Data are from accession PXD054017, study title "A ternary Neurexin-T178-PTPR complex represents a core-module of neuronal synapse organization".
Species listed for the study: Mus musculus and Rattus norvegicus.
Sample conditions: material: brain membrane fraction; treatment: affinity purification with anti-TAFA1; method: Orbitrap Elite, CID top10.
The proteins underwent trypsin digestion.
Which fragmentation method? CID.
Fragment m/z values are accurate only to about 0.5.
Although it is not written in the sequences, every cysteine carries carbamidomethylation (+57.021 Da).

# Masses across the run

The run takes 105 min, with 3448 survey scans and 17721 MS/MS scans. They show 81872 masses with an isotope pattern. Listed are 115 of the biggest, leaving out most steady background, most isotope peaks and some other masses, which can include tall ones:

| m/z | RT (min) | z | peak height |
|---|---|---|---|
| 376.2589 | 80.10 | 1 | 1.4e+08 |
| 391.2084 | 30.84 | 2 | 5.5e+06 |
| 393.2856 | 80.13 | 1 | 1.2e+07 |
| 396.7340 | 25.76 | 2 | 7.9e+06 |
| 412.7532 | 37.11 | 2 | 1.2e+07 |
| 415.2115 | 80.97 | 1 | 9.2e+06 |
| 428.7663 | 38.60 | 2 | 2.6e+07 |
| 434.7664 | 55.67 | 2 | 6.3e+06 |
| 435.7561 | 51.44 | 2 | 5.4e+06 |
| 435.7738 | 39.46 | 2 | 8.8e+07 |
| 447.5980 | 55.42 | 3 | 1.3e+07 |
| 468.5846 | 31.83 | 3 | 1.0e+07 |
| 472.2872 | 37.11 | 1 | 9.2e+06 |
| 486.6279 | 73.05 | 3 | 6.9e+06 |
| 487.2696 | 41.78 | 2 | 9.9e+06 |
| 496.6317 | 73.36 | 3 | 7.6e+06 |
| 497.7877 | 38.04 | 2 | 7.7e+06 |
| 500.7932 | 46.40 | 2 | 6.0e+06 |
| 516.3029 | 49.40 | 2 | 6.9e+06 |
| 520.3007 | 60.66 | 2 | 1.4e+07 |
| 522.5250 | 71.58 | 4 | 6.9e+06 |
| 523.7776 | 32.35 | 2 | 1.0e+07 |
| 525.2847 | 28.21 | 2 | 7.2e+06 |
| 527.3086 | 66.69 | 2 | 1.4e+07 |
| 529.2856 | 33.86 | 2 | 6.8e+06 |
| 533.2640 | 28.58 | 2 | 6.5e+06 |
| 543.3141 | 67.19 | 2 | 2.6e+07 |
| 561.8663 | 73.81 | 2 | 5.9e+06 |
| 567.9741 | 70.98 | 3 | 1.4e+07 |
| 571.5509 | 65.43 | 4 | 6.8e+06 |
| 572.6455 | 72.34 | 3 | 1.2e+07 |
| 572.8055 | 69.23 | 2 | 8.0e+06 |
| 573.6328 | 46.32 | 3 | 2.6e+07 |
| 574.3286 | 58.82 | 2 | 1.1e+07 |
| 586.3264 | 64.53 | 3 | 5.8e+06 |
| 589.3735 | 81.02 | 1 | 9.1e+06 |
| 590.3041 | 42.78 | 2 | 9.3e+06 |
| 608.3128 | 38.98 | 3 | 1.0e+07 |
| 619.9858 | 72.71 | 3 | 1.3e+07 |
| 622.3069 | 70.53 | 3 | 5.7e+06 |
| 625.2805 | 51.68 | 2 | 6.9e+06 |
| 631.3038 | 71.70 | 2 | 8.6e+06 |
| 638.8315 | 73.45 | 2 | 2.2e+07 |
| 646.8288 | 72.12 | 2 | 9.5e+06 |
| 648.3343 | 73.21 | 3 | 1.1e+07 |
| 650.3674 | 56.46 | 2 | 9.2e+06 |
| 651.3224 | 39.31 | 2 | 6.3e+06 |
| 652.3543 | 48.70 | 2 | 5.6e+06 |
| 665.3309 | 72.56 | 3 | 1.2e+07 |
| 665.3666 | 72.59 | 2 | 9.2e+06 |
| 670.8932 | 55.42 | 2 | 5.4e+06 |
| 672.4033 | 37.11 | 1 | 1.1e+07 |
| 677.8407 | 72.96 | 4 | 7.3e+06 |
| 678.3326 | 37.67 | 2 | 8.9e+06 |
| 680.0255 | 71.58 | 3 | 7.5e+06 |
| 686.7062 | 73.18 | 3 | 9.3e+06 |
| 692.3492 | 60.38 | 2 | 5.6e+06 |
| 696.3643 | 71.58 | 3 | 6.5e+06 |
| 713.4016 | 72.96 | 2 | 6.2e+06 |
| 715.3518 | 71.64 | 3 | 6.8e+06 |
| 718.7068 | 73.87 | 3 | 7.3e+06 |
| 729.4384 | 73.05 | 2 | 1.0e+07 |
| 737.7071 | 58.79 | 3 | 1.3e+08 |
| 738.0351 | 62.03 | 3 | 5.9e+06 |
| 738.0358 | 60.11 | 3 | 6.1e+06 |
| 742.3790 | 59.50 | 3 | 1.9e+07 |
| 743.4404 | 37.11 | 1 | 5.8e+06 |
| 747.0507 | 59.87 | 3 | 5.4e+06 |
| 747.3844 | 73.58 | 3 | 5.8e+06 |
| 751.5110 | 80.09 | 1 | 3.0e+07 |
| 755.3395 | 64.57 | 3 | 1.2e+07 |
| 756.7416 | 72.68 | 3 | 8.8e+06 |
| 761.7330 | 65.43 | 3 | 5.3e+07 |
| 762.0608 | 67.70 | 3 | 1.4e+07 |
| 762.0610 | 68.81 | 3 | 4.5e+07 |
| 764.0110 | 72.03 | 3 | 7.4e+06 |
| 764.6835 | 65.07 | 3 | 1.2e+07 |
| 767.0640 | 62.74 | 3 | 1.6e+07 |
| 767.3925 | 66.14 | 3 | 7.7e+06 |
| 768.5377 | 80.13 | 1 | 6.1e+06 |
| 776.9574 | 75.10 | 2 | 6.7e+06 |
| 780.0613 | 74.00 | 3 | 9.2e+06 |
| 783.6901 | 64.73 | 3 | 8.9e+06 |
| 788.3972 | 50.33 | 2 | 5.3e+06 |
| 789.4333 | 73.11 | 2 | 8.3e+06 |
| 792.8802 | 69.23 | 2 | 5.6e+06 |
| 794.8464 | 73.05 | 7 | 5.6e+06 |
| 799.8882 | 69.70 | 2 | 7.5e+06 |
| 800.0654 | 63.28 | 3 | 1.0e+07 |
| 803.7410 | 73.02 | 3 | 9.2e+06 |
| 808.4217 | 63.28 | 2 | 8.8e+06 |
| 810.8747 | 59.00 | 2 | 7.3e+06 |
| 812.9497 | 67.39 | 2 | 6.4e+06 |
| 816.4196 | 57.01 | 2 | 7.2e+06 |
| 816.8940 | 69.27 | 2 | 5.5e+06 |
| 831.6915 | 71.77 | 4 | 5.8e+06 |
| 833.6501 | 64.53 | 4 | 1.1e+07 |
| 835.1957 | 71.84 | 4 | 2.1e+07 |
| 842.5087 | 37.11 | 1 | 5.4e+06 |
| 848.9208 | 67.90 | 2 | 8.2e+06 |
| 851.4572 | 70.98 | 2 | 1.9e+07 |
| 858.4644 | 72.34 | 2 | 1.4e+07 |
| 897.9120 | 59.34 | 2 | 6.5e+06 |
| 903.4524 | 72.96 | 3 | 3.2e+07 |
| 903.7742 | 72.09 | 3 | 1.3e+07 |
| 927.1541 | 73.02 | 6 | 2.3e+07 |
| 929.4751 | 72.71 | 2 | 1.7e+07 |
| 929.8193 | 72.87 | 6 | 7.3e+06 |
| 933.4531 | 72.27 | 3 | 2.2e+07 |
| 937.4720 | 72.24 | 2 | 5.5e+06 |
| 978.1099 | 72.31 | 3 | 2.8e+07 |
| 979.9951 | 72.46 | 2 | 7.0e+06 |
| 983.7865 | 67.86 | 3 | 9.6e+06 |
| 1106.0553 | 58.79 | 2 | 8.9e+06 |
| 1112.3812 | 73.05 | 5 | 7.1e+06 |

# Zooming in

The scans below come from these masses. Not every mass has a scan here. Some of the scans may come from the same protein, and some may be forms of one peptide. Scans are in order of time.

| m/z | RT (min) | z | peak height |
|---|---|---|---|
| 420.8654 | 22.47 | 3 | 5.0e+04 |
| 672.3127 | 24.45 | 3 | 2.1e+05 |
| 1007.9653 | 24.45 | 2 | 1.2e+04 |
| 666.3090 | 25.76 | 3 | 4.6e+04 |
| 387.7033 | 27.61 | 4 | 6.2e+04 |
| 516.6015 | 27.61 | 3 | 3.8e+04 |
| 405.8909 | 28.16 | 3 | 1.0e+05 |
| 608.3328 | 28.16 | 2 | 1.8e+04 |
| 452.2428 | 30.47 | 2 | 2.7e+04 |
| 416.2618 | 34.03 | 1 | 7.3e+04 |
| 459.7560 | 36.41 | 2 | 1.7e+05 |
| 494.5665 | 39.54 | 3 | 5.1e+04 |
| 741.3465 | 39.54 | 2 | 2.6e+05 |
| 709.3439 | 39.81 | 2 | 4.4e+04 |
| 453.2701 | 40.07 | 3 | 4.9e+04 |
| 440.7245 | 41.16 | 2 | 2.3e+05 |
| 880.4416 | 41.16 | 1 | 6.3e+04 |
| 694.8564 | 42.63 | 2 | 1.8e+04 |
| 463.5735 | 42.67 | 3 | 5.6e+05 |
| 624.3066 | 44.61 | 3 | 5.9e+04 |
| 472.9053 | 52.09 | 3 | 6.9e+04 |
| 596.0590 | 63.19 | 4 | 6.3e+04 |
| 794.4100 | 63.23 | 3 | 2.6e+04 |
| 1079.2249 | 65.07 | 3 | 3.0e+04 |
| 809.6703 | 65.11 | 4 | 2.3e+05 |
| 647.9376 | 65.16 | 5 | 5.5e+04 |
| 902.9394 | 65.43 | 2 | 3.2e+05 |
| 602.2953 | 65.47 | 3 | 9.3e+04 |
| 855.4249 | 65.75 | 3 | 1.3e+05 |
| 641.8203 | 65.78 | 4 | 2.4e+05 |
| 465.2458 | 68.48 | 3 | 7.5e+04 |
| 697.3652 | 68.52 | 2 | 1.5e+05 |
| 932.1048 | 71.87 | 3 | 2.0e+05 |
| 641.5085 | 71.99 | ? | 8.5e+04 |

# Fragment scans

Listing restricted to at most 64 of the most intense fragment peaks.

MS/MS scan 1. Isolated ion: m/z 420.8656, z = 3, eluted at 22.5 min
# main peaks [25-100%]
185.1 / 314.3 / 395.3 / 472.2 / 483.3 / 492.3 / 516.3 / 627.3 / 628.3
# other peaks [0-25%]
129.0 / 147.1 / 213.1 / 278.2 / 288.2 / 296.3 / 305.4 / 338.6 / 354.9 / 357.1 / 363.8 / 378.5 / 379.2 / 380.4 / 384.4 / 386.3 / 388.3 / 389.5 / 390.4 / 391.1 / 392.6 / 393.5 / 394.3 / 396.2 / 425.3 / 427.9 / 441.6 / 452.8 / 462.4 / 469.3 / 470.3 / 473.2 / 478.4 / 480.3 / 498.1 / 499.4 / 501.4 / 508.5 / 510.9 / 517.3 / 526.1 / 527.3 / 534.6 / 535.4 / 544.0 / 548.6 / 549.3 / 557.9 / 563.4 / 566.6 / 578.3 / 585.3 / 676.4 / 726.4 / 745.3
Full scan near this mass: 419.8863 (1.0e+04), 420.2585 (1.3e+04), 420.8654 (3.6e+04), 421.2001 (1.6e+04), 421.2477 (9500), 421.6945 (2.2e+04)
Explained peaks: {"147.1": "y1", "278.2": "y2", "379.2": "y3", "516.3": "y4", "676.4": "y5", "338.6": "y5++", "395.3": "y6++", "452.8": "y7++", "357.1": "b3", "472.2": "b4", "585.3": "b5", "745.3": "b6", "441.6": "b7++", "492.3": "b8++", "557.9": "b9++", "386.3": "y6-H2O++", "483.3": "b8-H2O++", "380.4": "y3 isotope", "473.2": "b4 isotope"}
Candidate: RAEDLCHTMK
Conf.: 99%
Source protein: Leucine zipper protein 1 (Luzp1, Q8R4U7)

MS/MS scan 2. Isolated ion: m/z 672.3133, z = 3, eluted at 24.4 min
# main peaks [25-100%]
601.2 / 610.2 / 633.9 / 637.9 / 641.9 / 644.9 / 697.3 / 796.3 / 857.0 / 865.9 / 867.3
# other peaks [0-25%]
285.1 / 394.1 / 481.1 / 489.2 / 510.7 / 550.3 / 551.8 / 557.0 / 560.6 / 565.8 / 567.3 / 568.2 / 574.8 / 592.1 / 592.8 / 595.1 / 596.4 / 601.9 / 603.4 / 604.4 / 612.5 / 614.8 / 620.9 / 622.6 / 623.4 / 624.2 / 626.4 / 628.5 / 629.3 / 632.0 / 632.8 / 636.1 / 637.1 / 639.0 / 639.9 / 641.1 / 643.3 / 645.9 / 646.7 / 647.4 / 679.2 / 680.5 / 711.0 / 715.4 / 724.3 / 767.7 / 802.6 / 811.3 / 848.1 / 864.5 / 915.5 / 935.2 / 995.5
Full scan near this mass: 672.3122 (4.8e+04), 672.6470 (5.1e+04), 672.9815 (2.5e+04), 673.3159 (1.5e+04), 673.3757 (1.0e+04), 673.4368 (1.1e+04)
Explained peaks: {"394.1": "y3", "481.1": "y4", "568.2": "y5", "697.3": "y6", "796.3": "y7", "867.3": "y8", "995.5": "y9", "865.9": "y17++", "915.5": "y18++", "285.1": "b3", "647.4": "b7", "510.7": "b11++", "574.8": "b12++", "610.2": "b13++", "724.3": "b15++", "767.7": "b16++", "811.3": "b17++", "935.2": "b19++", "550.3": "y5-H2O", "679.2": "y6-H2O", "629.3": "b7-H2O", "565.8": "b12-H2O++"}
Candidate: GQVPGHASQGTQAVESSCSK
Conf.: 99%
Source protein: Leucine zipper protein 1 (Luzp1, Q8R4U7)

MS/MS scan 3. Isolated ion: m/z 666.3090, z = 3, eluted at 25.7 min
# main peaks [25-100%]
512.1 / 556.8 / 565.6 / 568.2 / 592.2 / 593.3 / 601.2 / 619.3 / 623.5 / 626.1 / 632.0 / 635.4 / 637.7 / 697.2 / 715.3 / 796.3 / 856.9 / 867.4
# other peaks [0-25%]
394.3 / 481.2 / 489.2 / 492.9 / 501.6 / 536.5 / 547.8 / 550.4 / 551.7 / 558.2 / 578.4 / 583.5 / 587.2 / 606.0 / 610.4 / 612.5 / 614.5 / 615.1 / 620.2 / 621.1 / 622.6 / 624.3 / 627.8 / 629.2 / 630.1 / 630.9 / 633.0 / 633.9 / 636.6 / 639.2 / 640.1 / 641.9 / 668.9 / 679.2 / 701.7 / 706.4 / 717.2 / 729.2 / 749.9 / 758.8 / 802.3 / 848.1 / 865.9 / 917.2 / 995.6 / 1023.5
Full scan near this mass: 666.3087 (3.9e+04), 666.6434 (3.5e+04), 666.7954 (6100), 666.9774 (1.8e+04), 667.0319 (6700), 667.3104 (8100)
Explained peaks: {"394.3": "y3", "481.2": "y4", "568.2": "y5", "697.2": "y6", "796.3": "y7", "867.4": "y8", "995.6": "y9", "632.0": "y12++", "856.9": "y17++", "501.6": "b11++", "565.6": "b12++", "601.2": "b13++", "715.3": "b15++", "758.8": "b16++", "802.3": "b17++", "679.2": "y6-H2O", "848.1": "y17-H2O++", "558.2": "b6-H2O", "556.8": "b12-H2O++", "592.2": "b13-H2O++", "749.9": "b16-H2O++", "706.4": "a8 or b15-H2O++"}
Candidate: GQVPGHASQGT[Dehydrated]QAVESSCSK
Conf.: 20%
Close rivals: GQVPGHAS[Dehydrated]QGTQAVESSCSK, probability 10%
The peaks do not settle the modification site.
Source protein: Leucine zipper protein 1 (Luzp1, Q8R4U7), if the peptide is right

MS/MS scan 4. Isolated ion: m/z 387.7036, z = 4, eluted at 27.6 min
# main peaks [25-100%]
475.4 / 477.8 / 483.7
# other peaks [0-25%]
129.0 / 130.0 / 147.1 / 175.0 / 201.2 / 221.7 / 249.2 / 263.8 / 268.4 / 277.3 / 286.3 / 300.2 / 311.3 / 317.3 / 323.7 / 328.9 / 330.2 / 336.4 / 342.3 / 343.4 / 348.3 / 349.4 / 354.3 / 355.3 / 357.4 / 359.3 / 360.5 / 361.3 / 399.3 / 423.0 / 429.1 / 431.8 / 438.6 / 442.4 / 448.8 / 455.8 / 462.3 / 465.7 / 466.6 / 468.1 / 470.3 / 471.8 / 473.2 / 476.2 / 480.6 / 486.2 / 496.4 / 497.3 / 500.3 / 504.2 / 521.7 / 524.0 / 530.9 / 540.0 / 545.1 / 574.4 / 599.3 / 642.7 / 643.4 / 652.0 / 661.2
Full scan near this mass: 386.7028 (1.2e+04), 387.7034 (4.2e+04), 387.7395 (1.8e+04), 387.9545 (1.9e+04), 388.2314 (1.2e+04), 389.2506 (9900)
Explained peaks: {"147.1": "y1", "323.7": "y5++", "431.8": "y7++", "475.4": "y8++", "661.2": "y11++", "483.7": "y12+++", "470.3": "b4", "599.3": "b5", "300.2": "b5++", "468.1": "b12+++", "530.9": "y9-H2O++", "477.8": "y12-H2O+++"}
Candidate: VKELESSEDRLDK
Conf.: 99%
Source protein: Leucine zipper protein 1 (Luzp1, Q8R4U7)

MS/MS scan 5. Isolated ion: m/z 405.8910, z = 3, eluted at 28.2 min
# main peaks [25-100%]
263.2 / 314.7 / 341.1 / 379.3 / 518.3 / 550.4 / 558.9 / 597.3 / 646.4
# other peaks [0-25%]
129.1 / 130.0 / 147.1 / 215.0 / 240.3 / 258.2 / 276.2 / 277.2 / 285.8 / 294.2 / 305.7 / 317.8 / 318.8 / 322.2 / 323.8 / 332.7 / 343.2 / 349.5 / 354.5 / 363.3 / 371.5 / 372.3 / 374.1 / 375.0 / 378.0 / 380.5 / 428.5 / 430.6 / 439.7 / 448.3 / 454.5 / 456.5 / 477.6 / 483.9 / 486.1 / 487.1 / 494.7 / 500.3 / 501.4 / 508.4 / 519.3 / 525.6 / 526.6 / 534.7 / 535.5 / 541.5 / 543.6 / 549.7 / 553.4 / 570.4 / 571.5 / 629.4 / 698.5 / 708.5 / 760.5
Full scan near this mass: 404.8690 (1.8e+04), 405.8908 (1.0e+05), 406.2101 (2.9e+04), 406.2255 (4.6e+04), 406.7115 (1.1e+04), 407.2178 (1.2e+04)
Explained peaks: {"147.1": "y1", "276.2": "y2", "518.3": "y4", "646.4": "y5", "323.8": "y5++", "760.5": "y6", "494.7": "y8++", "558.9": "y9++", "343.2": "b3", "456.5": "b4", "570.4": "b5", "285.8": "b5++", "698.5": "b6", "535.5": "b9++", "129.1": "y1-H2O", "500.3": "y4-H2O", "519.3": "y4 isotope"}
Candidate: VKDLNQEIEK
Conf.: 99%
Source protein: Leucine zipper protein 1 (Luzp1, Q8R4U7)

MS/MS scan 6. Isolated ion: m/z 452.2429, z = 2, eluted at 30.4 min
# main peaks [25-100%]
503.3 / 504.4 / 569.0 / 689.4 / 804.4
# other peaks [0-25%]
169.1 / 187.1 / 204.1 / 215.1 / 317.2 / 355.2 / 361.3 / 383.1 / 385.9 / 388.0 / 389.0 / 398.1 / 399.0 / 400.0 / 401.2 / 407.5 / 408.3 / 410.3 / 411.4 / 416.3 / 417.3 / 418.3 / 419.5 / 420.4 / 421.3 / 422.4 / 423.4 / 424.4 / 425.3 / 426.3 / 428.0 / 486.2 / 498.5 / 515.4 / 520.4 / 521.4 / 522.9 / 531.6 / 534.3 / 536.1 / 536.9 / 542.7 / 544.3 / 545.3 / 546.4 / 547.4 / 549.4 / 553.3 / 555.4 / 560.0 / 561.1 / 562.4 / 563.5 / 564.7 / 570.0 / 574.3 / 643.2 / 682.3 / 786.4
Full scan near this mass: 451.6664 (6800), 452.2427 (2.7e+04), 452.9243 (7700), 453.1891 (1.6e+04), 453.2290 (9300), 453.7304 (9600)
Explained peaks: {"204.1": "y2", "317.2": "y3", "416.3": "y4", "503.3": "y5", "689.4": "y7", "804.4": "y8", "215.1": "b2", "383.1": "b4-H2O", "682.3": "b7-H2O", "187.1": "a2 or y2-NH3"}
Candidate: VN[Deamidated]GESVIGK
Conf.: 99%
Source protein: Rho GTPase-activating protein 21 (Arhgap21, Q6DFV3)

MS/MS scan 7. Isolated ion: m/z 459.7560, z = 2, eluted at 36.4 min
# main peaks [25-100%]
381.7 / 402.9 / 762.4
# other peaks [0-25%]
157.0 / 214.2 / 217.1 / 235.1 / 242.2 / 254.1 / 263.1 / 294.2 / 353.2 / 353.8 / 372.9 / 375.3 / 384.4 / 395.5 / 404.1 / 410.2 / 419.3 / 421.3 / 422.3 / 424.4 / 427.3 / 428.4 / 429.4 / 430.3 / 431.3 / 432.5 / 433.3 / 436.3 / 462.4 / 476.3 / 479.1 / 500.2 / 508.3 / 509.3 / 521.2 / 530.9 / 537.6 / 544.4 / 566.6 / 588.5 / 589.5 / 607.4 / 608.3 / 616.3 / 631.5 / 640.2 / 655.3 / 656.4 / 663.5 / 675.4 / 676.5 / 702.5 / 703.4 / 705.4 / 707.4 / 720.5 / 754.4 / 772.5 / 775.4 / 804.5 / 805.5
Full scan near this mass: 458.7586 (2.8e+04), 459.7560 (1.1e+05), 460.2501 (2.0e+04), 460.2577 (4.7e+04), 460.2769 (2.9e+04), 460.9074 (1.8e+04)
Explained peaks: {"294.2": "y2", "422.3": "y3", "509.3": "y4", "608.3": "y5", "705.4": "y6", "353.2": "y6++", "762.4": "y7", "381.7": "y7++", "157.0": "b2", "214.2": "b3", "410.2": "b5", "772.5": "b8", "607.4": "b7-H2O", "754.4": "b8-H2O"}
Candidate: GVGPVSQFK
Conf.: 99%
Source protein: Rho GTPase-activating protein 21 (Arhgap21, Q6DFV3)

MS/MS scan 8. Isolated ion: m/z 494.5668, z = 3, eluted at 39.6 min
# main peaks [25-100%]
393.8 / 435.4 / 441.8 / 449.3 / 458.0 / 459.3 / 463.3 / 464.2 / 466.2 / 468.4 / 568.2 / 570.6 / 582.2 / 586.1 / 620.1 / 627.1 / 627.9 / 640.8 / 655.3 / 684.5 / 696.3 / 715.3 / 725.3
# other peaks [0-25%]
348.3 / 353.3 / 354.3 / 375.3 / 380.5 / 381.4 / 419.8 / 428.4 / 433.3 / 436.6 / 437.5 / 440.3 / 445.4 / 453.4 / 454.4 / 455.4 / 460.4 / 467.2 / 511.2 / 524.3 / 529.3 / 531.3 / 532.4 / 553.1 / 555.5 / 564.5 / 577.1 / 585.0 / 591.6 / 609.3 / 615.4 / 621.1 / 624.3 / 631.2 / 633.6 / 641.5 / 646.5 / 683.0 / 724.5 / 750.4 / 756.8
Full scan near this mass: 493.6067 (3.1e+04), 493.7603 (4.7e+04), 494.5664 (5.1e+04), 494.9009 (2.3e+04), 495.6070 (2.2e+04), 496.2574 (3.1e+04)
Explained peaks: {"435.4": "y4", "582.2": "y5", "696.3": "y6", "655.3": "y13++", "529.3": "b6", "715.3": "b8", "393.8": "b9++", "524.3": "b11++", "511.2": "b6-H2O", "441.8": "y8++ or b10-H2O++"}
Candidate: TAN[Deamidated]GLAADANFSNSK
Conf.: 95%
Source protein: Leucine zipper protein 1 (Luzp1, Q8R4U7)

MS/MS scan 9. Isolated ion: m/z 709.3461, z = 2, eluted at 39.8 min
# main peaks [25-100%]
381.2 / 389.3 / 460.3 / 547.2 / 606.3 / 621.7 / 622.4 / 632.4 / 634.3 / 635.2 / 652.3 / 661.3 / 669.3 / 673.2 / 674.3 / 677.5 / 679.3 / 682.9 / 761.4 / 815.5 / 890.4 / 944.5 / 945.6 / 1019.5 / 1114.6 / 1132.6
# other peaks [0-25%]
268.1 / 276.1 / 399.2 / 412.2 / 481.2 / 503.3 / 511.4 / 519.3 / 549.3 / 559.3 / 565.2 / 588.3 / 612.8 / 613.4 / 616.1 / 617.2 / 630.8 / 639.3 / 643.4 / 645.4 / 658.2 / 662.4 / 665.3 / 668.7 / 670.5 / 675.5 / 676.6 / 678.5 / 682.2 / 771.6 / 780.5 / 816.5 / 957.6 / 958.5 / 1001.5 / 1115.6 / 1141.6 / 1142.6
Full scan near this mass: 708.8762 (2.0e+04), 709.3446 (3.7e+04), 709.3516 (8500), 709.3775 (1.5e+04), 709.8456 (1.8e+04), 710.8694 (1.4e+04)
Explained peaks: {"276.1": "y2", "389.3": "y3", "503.3": "y4", "632.4": "y5", "761.4": "y6", "890.4": "y7", "1019.5": "y8", "1132.6": "y9", "630.8": "y10++", "399.2": "b3", "268.1": "b2-H2O", "639.3": "b5-H2O", "381.2": "b3-H2O or y6++", "1001.5": "y8-H2O or a8"}
Candidate: [Formyl]-EKLEEEENLTR
Conf.: 90%
Source protein: Leucine zipper protein 1 (Luzp1, Q8R4U7)

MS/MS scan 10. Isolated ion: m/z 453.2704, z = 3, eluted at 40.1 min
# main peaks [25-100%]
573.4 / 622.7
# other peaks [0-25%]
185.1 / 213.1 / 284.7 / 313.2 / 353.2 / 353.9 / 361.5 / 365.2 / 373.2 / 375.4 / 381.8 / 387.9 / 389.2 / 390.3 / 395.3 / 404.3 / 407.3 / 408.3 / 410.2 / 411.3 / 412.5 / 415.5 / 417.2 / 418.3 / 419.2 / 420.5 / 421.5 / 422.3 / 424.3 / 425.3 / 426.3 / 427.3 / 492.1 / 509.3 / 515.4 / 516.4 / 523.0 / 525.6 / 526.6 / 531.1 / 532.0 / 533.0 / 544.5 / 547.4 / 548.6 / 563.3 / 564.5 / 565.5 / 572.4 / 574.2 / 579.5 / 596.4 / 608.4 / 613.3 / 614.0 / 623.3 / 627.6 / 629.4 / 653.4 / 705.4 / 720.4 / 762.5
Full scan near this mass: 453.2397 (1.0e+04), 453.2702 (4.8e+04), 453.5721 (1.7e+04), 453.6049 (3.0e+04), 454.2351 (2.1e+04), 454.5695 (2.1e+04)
Relative to scan 7, this peptide measures about 439.29 Da heavier. Shared peaks include scan 7's y4, y5, y6, y6++, y7 and y7++. Moved by the same mass: scan 7's b2 to 596.4 (b6 here), b3 to 653.4 (b7 here).
Explained peaks: {"509.3": "y4", "608.4": "y5", "705.4": "y6", "353.2": "y6++", "762.5": "y7", "381.8": "y7++", "573.4": "y11++", "622.7": "y12++", "213.1": "b2", "596.4": "b6", "653.4": "b7"}
Candidate: LVGR[Methyl]GVGPVSQFK
Conf.: 80%
Source protein: Rho GTPase-activating protein 21 (Arhgap21, Q6DFV3), if the peptide is right

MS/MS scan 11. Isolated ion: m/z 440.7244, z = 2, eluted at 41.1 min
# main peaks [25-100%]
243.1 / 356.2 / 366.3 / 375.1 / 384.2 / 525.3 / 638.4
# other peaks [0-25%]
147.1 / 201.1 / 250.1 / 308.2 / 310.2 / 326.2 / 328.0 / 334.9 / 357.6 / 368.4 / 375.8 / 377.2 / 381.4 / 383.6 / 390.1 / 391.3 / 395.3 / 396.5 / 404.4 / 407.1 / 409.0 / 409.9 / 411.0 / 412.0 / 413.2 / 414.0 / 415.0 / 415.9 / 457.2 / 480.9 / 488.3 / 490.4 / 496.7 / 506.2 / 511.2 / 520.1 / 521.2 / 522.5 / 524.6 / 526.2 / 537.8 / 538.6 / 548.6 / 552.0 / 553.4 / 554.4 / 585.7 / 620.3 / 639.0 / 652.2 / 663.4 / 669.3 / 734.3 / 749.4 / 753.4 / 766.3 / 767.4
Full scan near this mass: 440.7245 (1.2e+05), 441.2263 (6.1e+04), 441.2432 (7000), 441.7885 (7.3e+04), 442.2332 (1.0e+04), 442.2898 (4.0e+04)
Explained peaks: {"147.1": "y1", "310.2": "y2", "525.3": "y4", "638.4": "y5", "767.4": "y6", "384.2": "y6++", "243.1": "b2", "356.2": "b3", "457.2": "b4", "734.3": "b6", "620.3": "y5-H2O", "749.4": "y6-H2O", "553.4": "b5-H2O", "526.2": "y4 isotope"}
Candidate: [Acetyl]-AELTNYK
Conf.: 99%
Source protein: Leucine zipper protein 1 (Luzp1, Q8R4U7) (or a close relative)

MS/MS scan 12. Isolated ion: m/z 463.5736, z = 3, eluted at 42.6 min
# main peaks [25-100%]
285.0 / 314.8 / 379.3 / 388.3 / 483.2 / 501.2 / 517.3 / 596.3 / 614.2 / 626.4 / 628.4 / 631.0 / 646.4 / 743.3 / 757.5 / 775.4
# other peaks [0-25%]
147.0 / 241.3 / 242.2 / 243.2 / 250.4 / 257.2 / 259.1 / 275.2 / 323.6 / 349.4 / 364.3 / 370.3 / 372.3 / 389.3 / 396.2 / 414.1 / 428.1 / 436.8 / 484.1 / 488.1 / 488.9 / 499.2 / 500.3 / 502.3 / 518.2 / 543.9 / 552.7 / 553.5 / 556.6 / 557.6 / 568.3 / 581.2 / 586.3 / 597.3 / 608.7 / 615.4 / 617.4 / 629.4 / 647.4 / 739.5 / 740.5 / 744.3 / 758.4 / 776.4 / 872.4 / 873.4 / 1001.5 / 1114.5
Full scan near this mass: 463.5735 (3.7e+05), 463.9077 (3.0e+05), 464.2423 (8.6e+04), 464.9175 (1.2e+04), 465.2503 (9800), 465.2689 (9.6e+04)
Explained peaks: {"147.0": "y1", "275.2": "y2", "388.3": "y3", "517.3": "y4", "646.4": "y5", "323.6": "y5++", "775.4": "y6", "488.1": "y8++", "552.7": "y9++", "626.4": "y10++", "285.0": "b2", "414.1": "b3", "614.2": "b5", "743.3": "b6", "372.3": "b6++", "872.4": "b7", "436.8": "b7++", "1001.5": "b8", "1114.5": "b9", "557.6": "b9++", "370.3": "y3-H2O", "628.4": "y5-H2O", "314.8": "y5-H2O++", "379.3": "y6-H2O++", "543.9": "y9-H2O++", "617.4": "y10-H2O++", "396.2": "b3-H2O", "483.2": "b4-H2O", "596.3": "b5-H2O", "257.2": "y2-H2O or a2", "501.2": "b4 or b8++", "389.3": "y3 isotope", "484.1": "b4-H2O isotope", "518.2": "y4 isotope", "597.3": "b5-H2O isotope", "615.4": "b5 isotope", "647.4": "y5 isotope", "744.3": "b6 isotope", "776.4": "y6 isotope", "873.4": "b7 isotope"}
Candidate: HFESLEEELKK
Conf.: 99%
Source protein: Leucine zipper protein 1 (Luzp1, Q8R4U7)

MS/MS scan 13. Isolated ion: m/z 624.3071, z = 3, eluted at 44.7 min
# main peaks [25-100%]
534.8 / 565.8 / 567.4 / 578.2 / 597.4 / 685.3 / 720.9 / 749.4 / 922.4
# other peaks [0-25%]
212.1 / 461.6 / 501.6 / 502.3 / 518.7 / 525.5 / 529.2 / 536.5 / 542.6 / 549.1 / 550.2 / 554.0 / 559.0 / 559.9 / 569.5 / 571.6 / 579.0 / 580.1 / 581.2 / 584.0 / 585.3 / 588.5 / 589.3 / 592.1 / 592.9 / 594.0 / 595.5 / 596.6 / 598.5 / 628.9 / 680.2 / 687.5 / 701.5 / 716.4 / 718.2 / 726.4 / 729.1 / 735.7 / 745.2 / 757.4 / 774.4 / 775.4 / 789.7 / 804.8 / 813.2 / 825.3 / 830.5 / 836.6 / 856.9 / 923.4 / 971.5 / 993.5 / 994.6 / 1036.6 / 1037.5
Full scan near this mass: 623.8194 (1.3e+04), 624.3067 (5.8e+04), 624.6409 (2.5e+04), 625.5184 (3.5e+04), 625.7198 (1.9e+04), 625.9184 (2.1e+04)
Explained peaks: {"775.4": "y6", "971.5": "y8", "534.8": "y9++", "578.2": "y10++", "628.9": "y11++", "685.3": "y12++", "720.9": "y13++", "749.4": "y14++", "856.9": "y16++", "595.5": "y17+++", "502.3": "b6", "716.4": "b8", "549.1": "b12++", "757.4": "y6-H2O", "569.5": "y10-H2O++", "597.4": "b7-H2O", "598.5": "b7-H2O isotope"}
Candidate: SASQGALTSPPVSFN[Deamidated]NHR
Conf.: 50%
Close rivals: SASQGALTSPPVSFNN[Deamidated]HR, probability 35%
The peaks do not settle the modification site.
Source protein: Rho GTPase-activating protein 21 (Arhgap21, Q6DFV3)

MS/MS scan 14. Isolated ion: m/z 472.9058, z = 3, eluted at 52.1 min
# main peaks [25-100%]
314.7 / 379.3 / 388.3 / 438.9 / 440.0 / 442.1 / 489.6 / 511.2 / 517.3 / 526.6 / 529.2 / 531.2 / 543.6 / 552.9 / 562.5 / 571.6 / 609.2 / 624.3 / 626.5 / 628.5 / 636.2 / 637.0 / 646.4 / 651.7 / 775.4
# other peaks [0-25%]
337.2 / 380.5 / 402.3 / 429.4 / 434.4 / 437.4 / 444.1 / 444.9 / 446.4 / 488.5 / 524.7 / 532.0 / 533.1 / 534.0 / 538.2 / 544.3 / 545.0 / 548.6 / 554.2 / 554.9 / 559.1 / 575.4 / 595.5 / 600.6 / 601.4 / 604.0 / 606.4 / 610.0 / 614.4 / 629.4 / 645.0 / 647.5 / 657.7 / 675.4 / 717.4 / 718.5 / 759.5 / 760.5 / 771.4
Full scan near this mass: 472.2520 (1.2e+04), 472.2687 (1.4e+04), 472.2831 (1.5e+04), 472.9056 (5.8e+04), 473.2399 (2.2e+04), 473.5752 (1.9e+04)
Relative to scan 12, the neutral mass is about 28.00 Da heavier. The peaks in common include that scan's y3, y4, y5, y6, y8++, y9++ and y10++. Shifted by that mass, divided by the ion's charge: scan 12's b3 to 442.1, b6 to 771.4, b9++ to 571.6.
Explained peaks: {"388.3": "y3", "517.3": "y4", "646.4": "y5", "775.4": "y6", "444.9": "y7++", "488.5": "y8++", "552.9": "y9++", "626.5": "y10++", "442.1": "b3", "529.2": "b4", "771.4": "b6", "571.6": "b9++", "636.2": "b10++", "511.2": "b4-H2O", "647.5": "y5 isotope"}
Candidate: [Formyl]-HFESLEEELKK
Conf.: 90%
Source protein: Leucine zipper protein 1 (Luzp1, Q8R4U7)

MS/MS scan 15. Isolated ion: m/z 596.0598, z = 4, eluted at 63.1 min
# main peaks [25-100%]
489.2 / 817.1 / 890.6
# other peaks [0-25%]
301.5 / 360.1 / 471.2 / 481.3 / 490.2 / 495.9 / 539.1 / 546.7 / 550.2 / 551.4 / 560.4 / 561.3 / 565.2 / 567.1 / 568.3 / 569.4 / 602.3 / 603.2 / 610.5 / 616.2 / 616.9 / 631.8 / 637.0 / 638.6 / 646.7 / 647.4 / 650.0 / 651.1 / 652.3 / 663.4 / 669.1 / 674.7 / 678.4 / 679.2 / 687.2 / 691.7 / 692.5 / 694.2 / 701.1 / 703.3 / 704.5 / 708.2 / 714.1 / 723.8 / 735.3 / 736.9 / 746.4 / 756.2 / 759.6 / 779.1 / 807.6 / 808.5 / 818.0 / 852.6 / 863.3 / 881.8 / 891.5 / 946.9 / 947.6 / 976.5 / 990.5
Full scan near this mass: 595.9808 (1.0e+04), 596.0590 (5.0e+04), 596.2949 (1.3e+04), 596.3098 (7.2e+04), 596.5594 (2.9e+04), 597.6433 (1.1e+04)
Explained peaks: {"360.1": "y3", "489.2": "y4", "602.3": "y5", "565.2": "b5", "678.4": "b6", "817.1": "b14++", "890.6": "b15++", "946.9": "b16++", "631.8": "b16+++", "674.7": "b17+++", "490.2": "y4 isotope", "603.2": "y5 isotope", "679.2": "b6 isotope"}
Candidate: KLPEPLFTNDKYADFIEANR
Conf.: 99%
Source protein: Rho GTPase-activating protein 21 (Arhgap21, Q6DFV3)

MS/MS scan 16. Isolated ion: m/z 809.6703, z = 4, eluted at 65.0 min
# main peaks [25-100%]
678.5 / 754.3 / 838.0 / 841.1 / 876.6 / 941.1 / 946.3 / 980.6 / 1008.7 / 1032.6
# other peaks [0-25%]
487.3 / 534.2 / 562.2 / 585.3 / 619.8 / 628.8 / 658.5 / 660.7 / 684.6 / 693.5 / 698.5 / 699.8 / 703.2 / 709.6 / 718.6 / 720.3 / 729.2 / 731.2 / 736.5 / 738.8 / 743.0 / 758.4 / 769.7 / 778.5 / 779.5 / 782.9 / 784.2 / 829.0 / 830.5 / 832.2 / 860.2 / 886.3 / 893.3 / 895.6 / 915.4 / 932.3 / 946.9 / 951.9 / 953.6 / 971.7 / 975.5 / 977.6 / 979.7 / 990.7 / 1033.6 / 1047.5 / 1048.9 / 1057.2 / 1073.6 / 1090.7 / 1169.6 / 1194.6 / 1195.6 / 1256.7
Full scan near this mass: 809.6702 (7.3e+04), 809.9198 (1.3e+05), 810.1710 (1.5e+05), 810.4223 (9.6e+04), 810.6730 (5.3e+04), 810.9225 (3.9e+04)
Explained peaks: {"487.3": "y4", "703.2": "y6", "953.6": "y8", "718.6": "y13++", "784.2": "y14++", "841.1": "y16++", "876.6": "y17++", "941.1": "y18++", "990.7": "y19++", "754.3": "y22+++", "893.3": "y26+++", "979.7": "y28+++", "1008.7": "y29+++", "975.5": "b9", "1256.7": "b12", "628.8": "b12++", "678.5": "b13++", "743.0": "b14++", "778.5": "b15++", "1057.2": "b21++", "585.3": "y5-NH3"}
Candidate: VLSVCSSNKPAIVEAGGMQALGLHLTDPSQR
Conf.: 99%
Source protein: Catenin beta-1 (Ctnnb1, Q02248)

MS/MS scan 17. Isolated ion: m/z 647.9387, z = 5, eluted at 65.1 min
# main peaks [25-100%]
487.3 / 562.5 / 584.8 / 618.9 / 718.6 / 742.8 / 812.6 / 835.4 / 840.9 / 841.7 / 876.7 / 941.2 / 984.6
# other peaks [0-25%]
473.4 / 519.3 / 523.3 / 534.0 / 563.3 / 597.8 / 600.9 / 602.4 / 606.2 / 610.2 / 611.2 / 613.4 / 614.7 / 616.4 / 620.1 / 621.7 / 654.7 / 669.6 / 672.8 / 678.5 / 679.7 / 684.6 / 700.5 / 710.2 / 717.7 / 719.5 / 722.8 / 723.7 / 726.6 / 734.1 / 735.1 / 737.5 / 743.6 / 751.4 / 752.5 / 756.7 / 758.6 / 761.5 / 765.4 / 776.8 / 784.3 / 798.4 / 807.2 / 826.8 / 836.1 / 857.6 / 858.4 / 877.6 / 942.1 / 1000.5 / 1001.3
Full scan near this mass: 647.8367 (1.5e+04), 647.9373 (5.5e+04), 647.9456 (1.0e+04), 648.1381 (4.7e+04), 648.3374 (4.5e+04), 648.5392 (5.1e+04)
Same neutral mass as scan 16, in a different charge state and at about the same time. Recurring here: scan 16's b13++, b14++, y4, y13++, y16++, y17++ and y18++.
Explained peaks: {"487.3": "y4", "602.4": "y5", "562.5": "y10++", "618.9": "y11++", "718.6": "y13++", "812.6": "y15++", "840.9": "y16++", "876.7": "y17++", "584.8": "y17+++", "941.2": "y18++", "678.5": "b13++", "742.8": "b14++", "807.2": "b16++", "1000.5": "b20++", "835.4": "b17++ or y24+++"}
Candidate: VLSVCSSNKPAIVEAGGMQALGLHLTDPSQR
Conf.: 90%
Source protein: Catenin beta-1 (Ctnnb1, Q02248)

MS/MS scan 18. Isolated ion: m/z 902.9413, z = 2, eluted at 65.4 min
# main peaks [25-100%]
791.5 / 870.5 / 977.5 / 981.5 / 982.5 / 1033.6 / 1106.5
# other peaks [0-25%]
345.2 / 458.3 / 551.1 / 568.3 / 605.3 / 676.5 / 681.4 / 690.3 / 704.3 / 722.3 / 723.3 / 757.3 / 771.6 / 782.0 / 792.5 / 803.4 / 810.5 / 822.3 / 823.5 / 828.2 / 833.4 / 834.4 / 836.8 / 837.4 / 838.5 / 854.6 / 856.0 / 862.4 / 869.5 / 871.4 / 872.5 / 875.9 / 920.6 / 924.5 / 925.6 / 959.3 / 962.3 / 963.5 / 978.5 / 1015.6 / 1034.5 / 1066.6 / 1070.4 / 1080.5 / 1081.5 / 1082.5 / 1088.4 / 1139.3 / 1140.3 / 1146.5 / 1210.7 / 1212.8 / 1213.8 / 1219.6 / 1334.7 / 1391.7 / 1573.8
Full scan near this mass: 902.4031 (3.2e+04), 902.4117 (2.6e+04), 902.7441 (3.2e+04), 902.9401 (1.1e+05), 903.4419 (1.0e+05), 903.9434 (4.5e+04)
Explained peaks: {"345.2": "y3", "458.3": "y4", "605.3": "y5", "676.5": "y6", "791.5": "y7", "920.6": "y8", "977.5": "y9", "1106.5": "y10", "1219.6": "y11", "1334.7": "y12", "1391.7": "y13", "782.0": "y15++", "838.5": "y16++", "1573.8": "b15", "568.3": "b6-H2O", "681.4": "b7-H2O", "792.5": "y7 isotope", "978.5": "y9 isotope"}
Candidate: ELGNGDIEGEDAFLLGR
Conf.: 99%
Source protein: Leucine zipper protein 1 (Luzp1, Q8R4U7)

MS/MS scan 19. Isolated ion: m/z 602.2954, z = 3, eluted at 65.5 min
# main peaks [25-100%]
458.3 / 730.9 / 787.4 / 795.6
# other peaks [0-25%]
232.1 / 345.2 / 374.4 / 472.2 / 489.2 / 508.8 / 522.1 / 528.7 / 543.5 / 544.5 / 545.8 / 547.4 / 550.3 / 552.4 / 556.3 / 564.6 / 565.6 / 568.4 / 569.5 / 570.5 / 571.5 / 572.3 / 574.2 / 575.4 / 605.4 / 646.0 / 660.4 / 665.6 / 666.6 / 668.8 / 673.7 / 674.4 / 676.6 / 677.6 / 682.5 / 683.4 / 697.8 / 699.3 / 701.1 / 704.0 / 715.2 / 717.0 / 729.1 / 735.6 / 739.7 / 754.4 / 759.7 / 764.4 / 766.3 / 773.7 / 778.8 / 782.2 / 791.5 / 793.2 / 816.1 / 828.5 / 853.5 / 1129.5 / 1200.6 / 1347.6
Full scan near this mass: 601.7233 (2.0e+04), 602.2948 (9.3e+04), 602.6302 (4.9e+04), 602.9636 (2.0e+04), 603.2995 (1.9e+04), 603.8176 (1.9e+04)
The same neutral mass as scan 18, at another charge and at about the same time. Shared peaks include that scan's y3, y4, y5, y7 and y15++.
Explained peaks: {"232.1": "y2", "345.2": "y3", "458.3": "y4", "605.4": "y5", "791.5": "y7", "489.2": "y9++", "782.2": "y15++", "699.3": "b7", "1129.5": "b11", "1200.6": "b12", "1347.6": "b13", "674.4": "b13++", "730.9": "b14++", "787.4": "b15++", "816.1": "b16++", "556.3": "b11-H2O++"}
Candidate: ELGNGDIEGEDAFLLGR
Conf.: 99%
Source protein: Leucine zipper protein 1 (Luzp1, Q8R4U7)

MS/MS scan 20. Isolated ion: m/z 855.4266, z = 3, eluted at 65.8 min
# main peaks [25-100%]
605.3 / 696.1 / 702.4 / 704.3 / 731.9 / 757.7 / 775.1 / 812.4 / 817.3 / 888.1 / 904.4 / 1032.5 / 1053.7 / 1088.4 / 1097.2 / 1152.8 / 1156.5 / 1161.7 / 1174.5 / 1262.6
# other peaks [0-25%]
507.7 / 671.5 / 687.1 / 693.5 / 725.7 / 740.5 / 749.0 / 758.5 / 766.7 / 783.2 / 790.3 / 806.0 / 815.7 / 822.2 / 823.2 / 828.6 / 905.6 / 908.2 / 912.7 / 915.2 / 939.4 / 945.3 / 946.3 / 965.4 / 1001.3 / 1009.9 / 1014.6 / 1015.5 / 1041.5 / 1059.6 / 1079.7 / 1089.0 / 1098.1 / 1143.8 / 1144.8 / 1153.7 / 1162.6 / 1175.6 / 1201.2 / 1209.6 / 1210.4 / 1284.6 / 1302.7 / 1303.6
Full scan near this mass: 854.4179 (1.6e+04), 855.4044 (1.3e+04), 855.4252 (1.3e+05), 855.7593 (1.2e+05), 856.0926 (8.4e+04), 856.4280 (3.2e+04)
Explained peaks: {"605.3": "y5", "704.3": "y6", "817.3": "y7", "904.4": "y8", "1032.5": "y9", "1262.6": "y11", "696.1": "y12++", "888.1": "y15++", "1009.9": "y17++", "1053.7": "y18++", "1097.2": "y19++", "731.9": "y19+++", "775.1": "y20+++", "790.3": "b7", "1059.6": "b9", "1174.5": "b10", "702.4": "b12++", "1014.6": "y9-H2O", "1041.5": "b9-H2O", "1156.5": "b10-H2O", "1284.6": "b11-H2O", "693.5": "b12-H2O++", "1079.7": "b19-H2O++", "1161.7": "y20++ or y10", "905.6": "y8 isotope", "1175.6": "b10 isotope"}
Candidate: ELESSEDRLDKTEQSLVSELEK
Conf.: 99%
Source protein: Leucine zipper protein 1 (Luzp1, Q8R4U7)

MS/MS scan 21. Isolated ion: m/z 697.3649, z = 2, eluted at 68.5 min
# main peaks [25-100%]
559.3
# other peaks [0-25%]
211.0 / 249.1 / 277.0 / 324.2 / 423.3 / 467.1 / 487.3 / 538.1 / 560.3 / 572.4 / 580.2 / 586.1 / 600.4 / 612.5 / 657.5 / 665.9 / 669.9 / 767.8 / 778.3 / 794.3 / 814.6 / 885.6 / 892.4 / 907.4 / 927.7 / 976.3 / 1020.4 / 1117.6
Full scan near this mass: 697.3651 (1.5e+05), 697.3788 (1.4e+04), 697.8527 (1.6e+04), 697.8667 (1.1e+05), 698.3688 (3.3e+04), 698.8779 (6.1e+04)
Explained peaks: {"467.1": "y3", "580.2": "y4", "794.3": "y6", "907.4": "y7", "1020.4": "y8", "1117.6": "y9", "559.3": "y9++", "277.0": "b2", "487.3": "b4", "600.4": "b5", "249.1": "a2"}
Candidate: YIPLIVDICCK
Conf.: 99%
Source protein: Rho GTPase-activating protein 21 (Arhgap21, Q6DFV3)

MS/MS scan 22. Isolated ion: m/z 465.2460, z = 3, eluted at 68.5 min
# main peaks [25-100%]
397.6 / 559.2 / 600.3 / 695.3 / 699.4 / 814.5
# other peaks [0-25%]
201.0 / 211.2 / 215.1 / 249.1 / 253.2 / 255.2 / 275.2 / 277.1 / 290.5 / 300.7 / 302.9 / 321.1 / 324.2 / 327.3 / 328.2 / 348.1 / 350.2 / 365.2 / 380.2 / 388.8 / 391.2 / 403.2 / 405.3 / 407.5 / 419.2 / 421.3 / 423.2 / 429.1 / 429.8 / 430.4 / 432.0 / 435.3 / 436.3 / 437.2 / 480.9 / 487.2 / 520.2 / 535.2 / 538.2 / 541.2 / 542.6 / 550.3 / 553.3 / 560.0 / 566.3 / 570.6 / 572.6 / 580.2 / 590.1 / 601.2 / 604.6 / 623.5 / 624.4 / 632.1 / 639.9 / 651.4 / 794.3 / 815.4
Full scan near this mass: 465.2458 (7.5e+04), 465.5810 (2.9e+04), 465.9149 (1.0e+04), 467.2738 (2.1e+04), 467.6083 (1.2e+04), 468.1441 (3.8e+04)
Same neutral mass as scan 21, in a different charge state and at about the same time. Shared peaks include scan 21's b2, b4, b5, y4, y6 and y9++.
Explained peaks: {"580.2": "y4", "290.5": "y4++", "695.3": "y5", "348.1": "y5++", "794.3": "y6", "397.6": "y6++", "559.2": "y9++", "277.1": "b2", "487.2": "b4", "600.3": "b5", "699.4": "b6", "350.2": "b6++", "814.5": "b7", "535.2": "b9-H2O++", "249.1": "a2", "601.2": "b5 isotope", "815.4": "b7 isotope"}
Candidate: YIPLIVDICCK
Conf.: 99%
Source protein: Rho GTPase-activating protein 21 (Arhgap21, Q6DFV3)

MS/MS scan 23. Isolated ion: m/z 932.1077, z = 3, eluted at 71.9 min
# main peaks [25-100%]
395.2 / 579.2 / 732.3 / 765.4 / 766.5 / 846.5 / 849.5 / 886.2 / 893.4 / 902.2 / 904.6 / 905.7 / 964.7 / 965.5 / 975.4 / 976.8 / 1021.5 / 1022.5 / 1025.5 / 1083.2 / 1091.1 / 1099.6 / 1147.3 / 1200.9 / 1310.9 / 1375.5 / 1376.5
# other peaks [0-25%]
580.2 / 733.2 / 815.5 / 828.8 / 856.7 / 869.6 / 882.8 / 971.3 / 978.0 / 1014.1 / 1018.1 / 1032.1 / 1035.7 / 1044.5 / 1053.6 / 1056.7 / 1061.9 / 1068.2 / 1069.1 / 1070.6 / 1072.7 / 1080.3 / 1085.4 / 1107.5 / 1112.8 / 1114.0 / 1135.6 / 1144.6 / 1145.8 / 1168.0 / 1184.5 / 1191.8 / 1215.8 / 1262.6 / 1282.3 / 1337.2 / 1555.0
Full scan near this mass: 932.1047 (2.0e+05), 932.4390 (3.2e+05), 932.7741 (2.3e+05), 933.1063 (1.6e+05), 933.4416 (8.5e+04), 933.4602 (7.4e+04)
Explained peaks: {"395.2": "y3", "579.2": "y5", "765.4": "y7", "893.4": "y8", "964.7": "y9", "1021.5": "y10", "1032.1": "y20++", "732.3": "b6", "1147.3": "b10", "1262.6": "b11", "1375.5": "b12", "1044.5": "b20++", "1200.9": "b23++", "1310.9": "b25++", "815.5": "y16-H2O++", "1099.6": "b21-H2O++", "975.4": "b8 or y19++", "580.2": "y5 isotope", "733.2": "b6 isotope", "766.5": "y7 isotope", "965.5": "y9 isotope", "1022.5": "y10 isotope", "1376.5": "b12 isotope"}
Candidate: TEPM[Oxidation]AWNETADLGLDIGAQGEALGYR
Conf.: 98%
Source protein: Catenin beta-1 (Ctnnb1, Q02248)

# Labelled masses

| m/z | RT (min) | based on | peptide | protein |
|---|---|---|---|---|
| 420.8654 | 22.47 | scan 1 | RAEDLCHTMK | Luzp1 |
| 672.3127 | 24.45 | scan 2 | GQVPGHASQGTQAVESSCSK | Luzp1 |
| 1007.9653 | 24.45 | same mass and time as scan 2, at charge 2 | GQVPGHASQGTQAVESSCSK | Luzp1 |
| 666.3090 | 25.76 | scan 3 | GQVPGHASQGT[Dehydrated]QAVESSCSK (only a guess) | Luzp1, if the peptide is right |
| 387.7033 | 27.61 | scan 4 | VKELESSEDRLDK | Luzp1 |
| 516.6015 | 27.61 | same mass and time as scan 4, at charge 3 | VKELESSEDRLDK | Luzp1 |
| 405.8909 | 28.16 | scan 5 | VKDLNQEIEK | Luzp1 |
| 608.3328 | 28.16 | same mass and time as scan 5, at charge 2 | VKDLNQEIEK | Luzp1 |
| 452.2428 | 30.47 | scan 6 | VN[Deamidated]GESVIGK | Arhgap21 |
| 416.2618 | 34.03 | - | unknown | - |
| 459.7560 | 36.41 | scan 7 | GVGPVSQFK | Arhgap21 |
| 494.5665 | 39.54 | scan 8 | TAN[Deamidated]GLAADANFSNSK | Luzp1 |
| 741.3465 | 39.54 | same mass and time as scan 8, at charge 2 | TAN[Deamidated]GLAADANFSNSK | Luzp1 |
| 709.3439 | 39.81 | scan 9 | [Formyl]-EKLEEEENLTR | Luzp1 |
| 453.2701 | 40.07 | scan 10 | LVGR[Methyl]GVGPVSQFK (uncertain) | Arhgap21, if the peptide is right |
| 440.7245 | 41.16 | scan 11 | [Acetyl]-AELTNYK | Luzp1 (or a close relative) |
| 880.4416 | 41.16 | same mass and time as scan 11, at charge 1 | [Acetyl]-AELTNYK | Luzp1 (or a close relative) |
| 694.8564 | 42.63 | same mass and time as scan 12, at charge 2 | HFESLEEELKK | Luzp1 |
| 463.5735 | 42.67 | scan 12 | HFESLEEELKK | Luzp1 |
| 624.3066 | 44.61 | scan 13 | SASQGALTSPPVSFN[Deamidated]NHR (site uncertain) | Arhgap21 |
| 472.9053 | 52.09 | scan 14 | [Formyl]-HFESLEEELKK | Luzp1 |
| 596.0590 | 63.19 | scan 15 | KLPEPLFTNDKYADFIEANR | Arhgap21 |
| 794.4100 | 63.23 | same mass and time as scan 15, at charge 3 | KLPEPLFTNDKYADFIEANR | Arhgap21 |
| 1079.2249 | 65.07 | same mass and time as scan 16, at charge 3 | VLSVCSSNKPAIVEAGGMQALGLHLTDPSQR | Ctnnb1 |
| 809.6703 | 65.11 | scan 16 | VLSVCSSNKPAIVEAGGMQALGLHLTDPSQR | Ctnnb1 |
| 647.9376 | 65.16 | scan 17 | VLSVCSSNKPAIVEAGGMQALGLHLTDPSQR | Ctnnb1 |
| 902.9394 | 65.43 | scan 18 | ELGNGDIEGEDAFLLGR | Luzp1 |
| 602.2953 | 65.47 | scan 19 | ELGNGDIEGEDAFLLGR | Luzp1 |
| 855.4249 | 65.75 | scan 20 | ELESSEDRLDKTEQSLVSELEK | Luzp1 |
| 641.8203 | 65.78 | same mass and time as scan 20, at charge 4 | ELESSEDRLDKTEQSLVSELEK | Luzp1 |
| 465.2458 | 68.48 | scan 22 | YIPLIVDICCK | Arhgap21 |
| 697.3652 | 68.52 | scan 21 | YIPLIVDICCK | Arhgap21 |
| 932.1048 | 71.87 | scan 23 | TEPM[Oxidation]AWNETADLGLDIGAQGEALGYR | Ctnnb1 |
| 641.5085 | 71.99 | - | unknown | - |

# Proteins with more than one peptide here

- Scans 1, 2, 4, 5, 8, 9, 11, 12, 14, 18, 19 and 20: 10 peptides of Leucine zipper protein 1 (Luzp1, Q8R4U7). These scans cover residues 2-8, 84-104, 162-185, 289-298, 305-315, 353-369, 544-563 and 585-599 of its 1068 residues. 1 of the peptides could also come from a close relative. Scan 3 may belong here too.
- Scans 6, 7, 13, 15, 21 and 22: 5 peptides of Rho GTPase-activating protein 21 (Arhgap21, Q6DFV3). These scans cover residues 133-141, 470-487, 570-578, 1154-1164 and 1223-1242 of its 1945 residues. Scan 10 may belong here too.
- Scans 16, 17 and 23: 2 peptides of Catenin beta-1 (Ctnnb1, Q02248). These scans cover residues 346-376 and 685-710 of its 781 residues.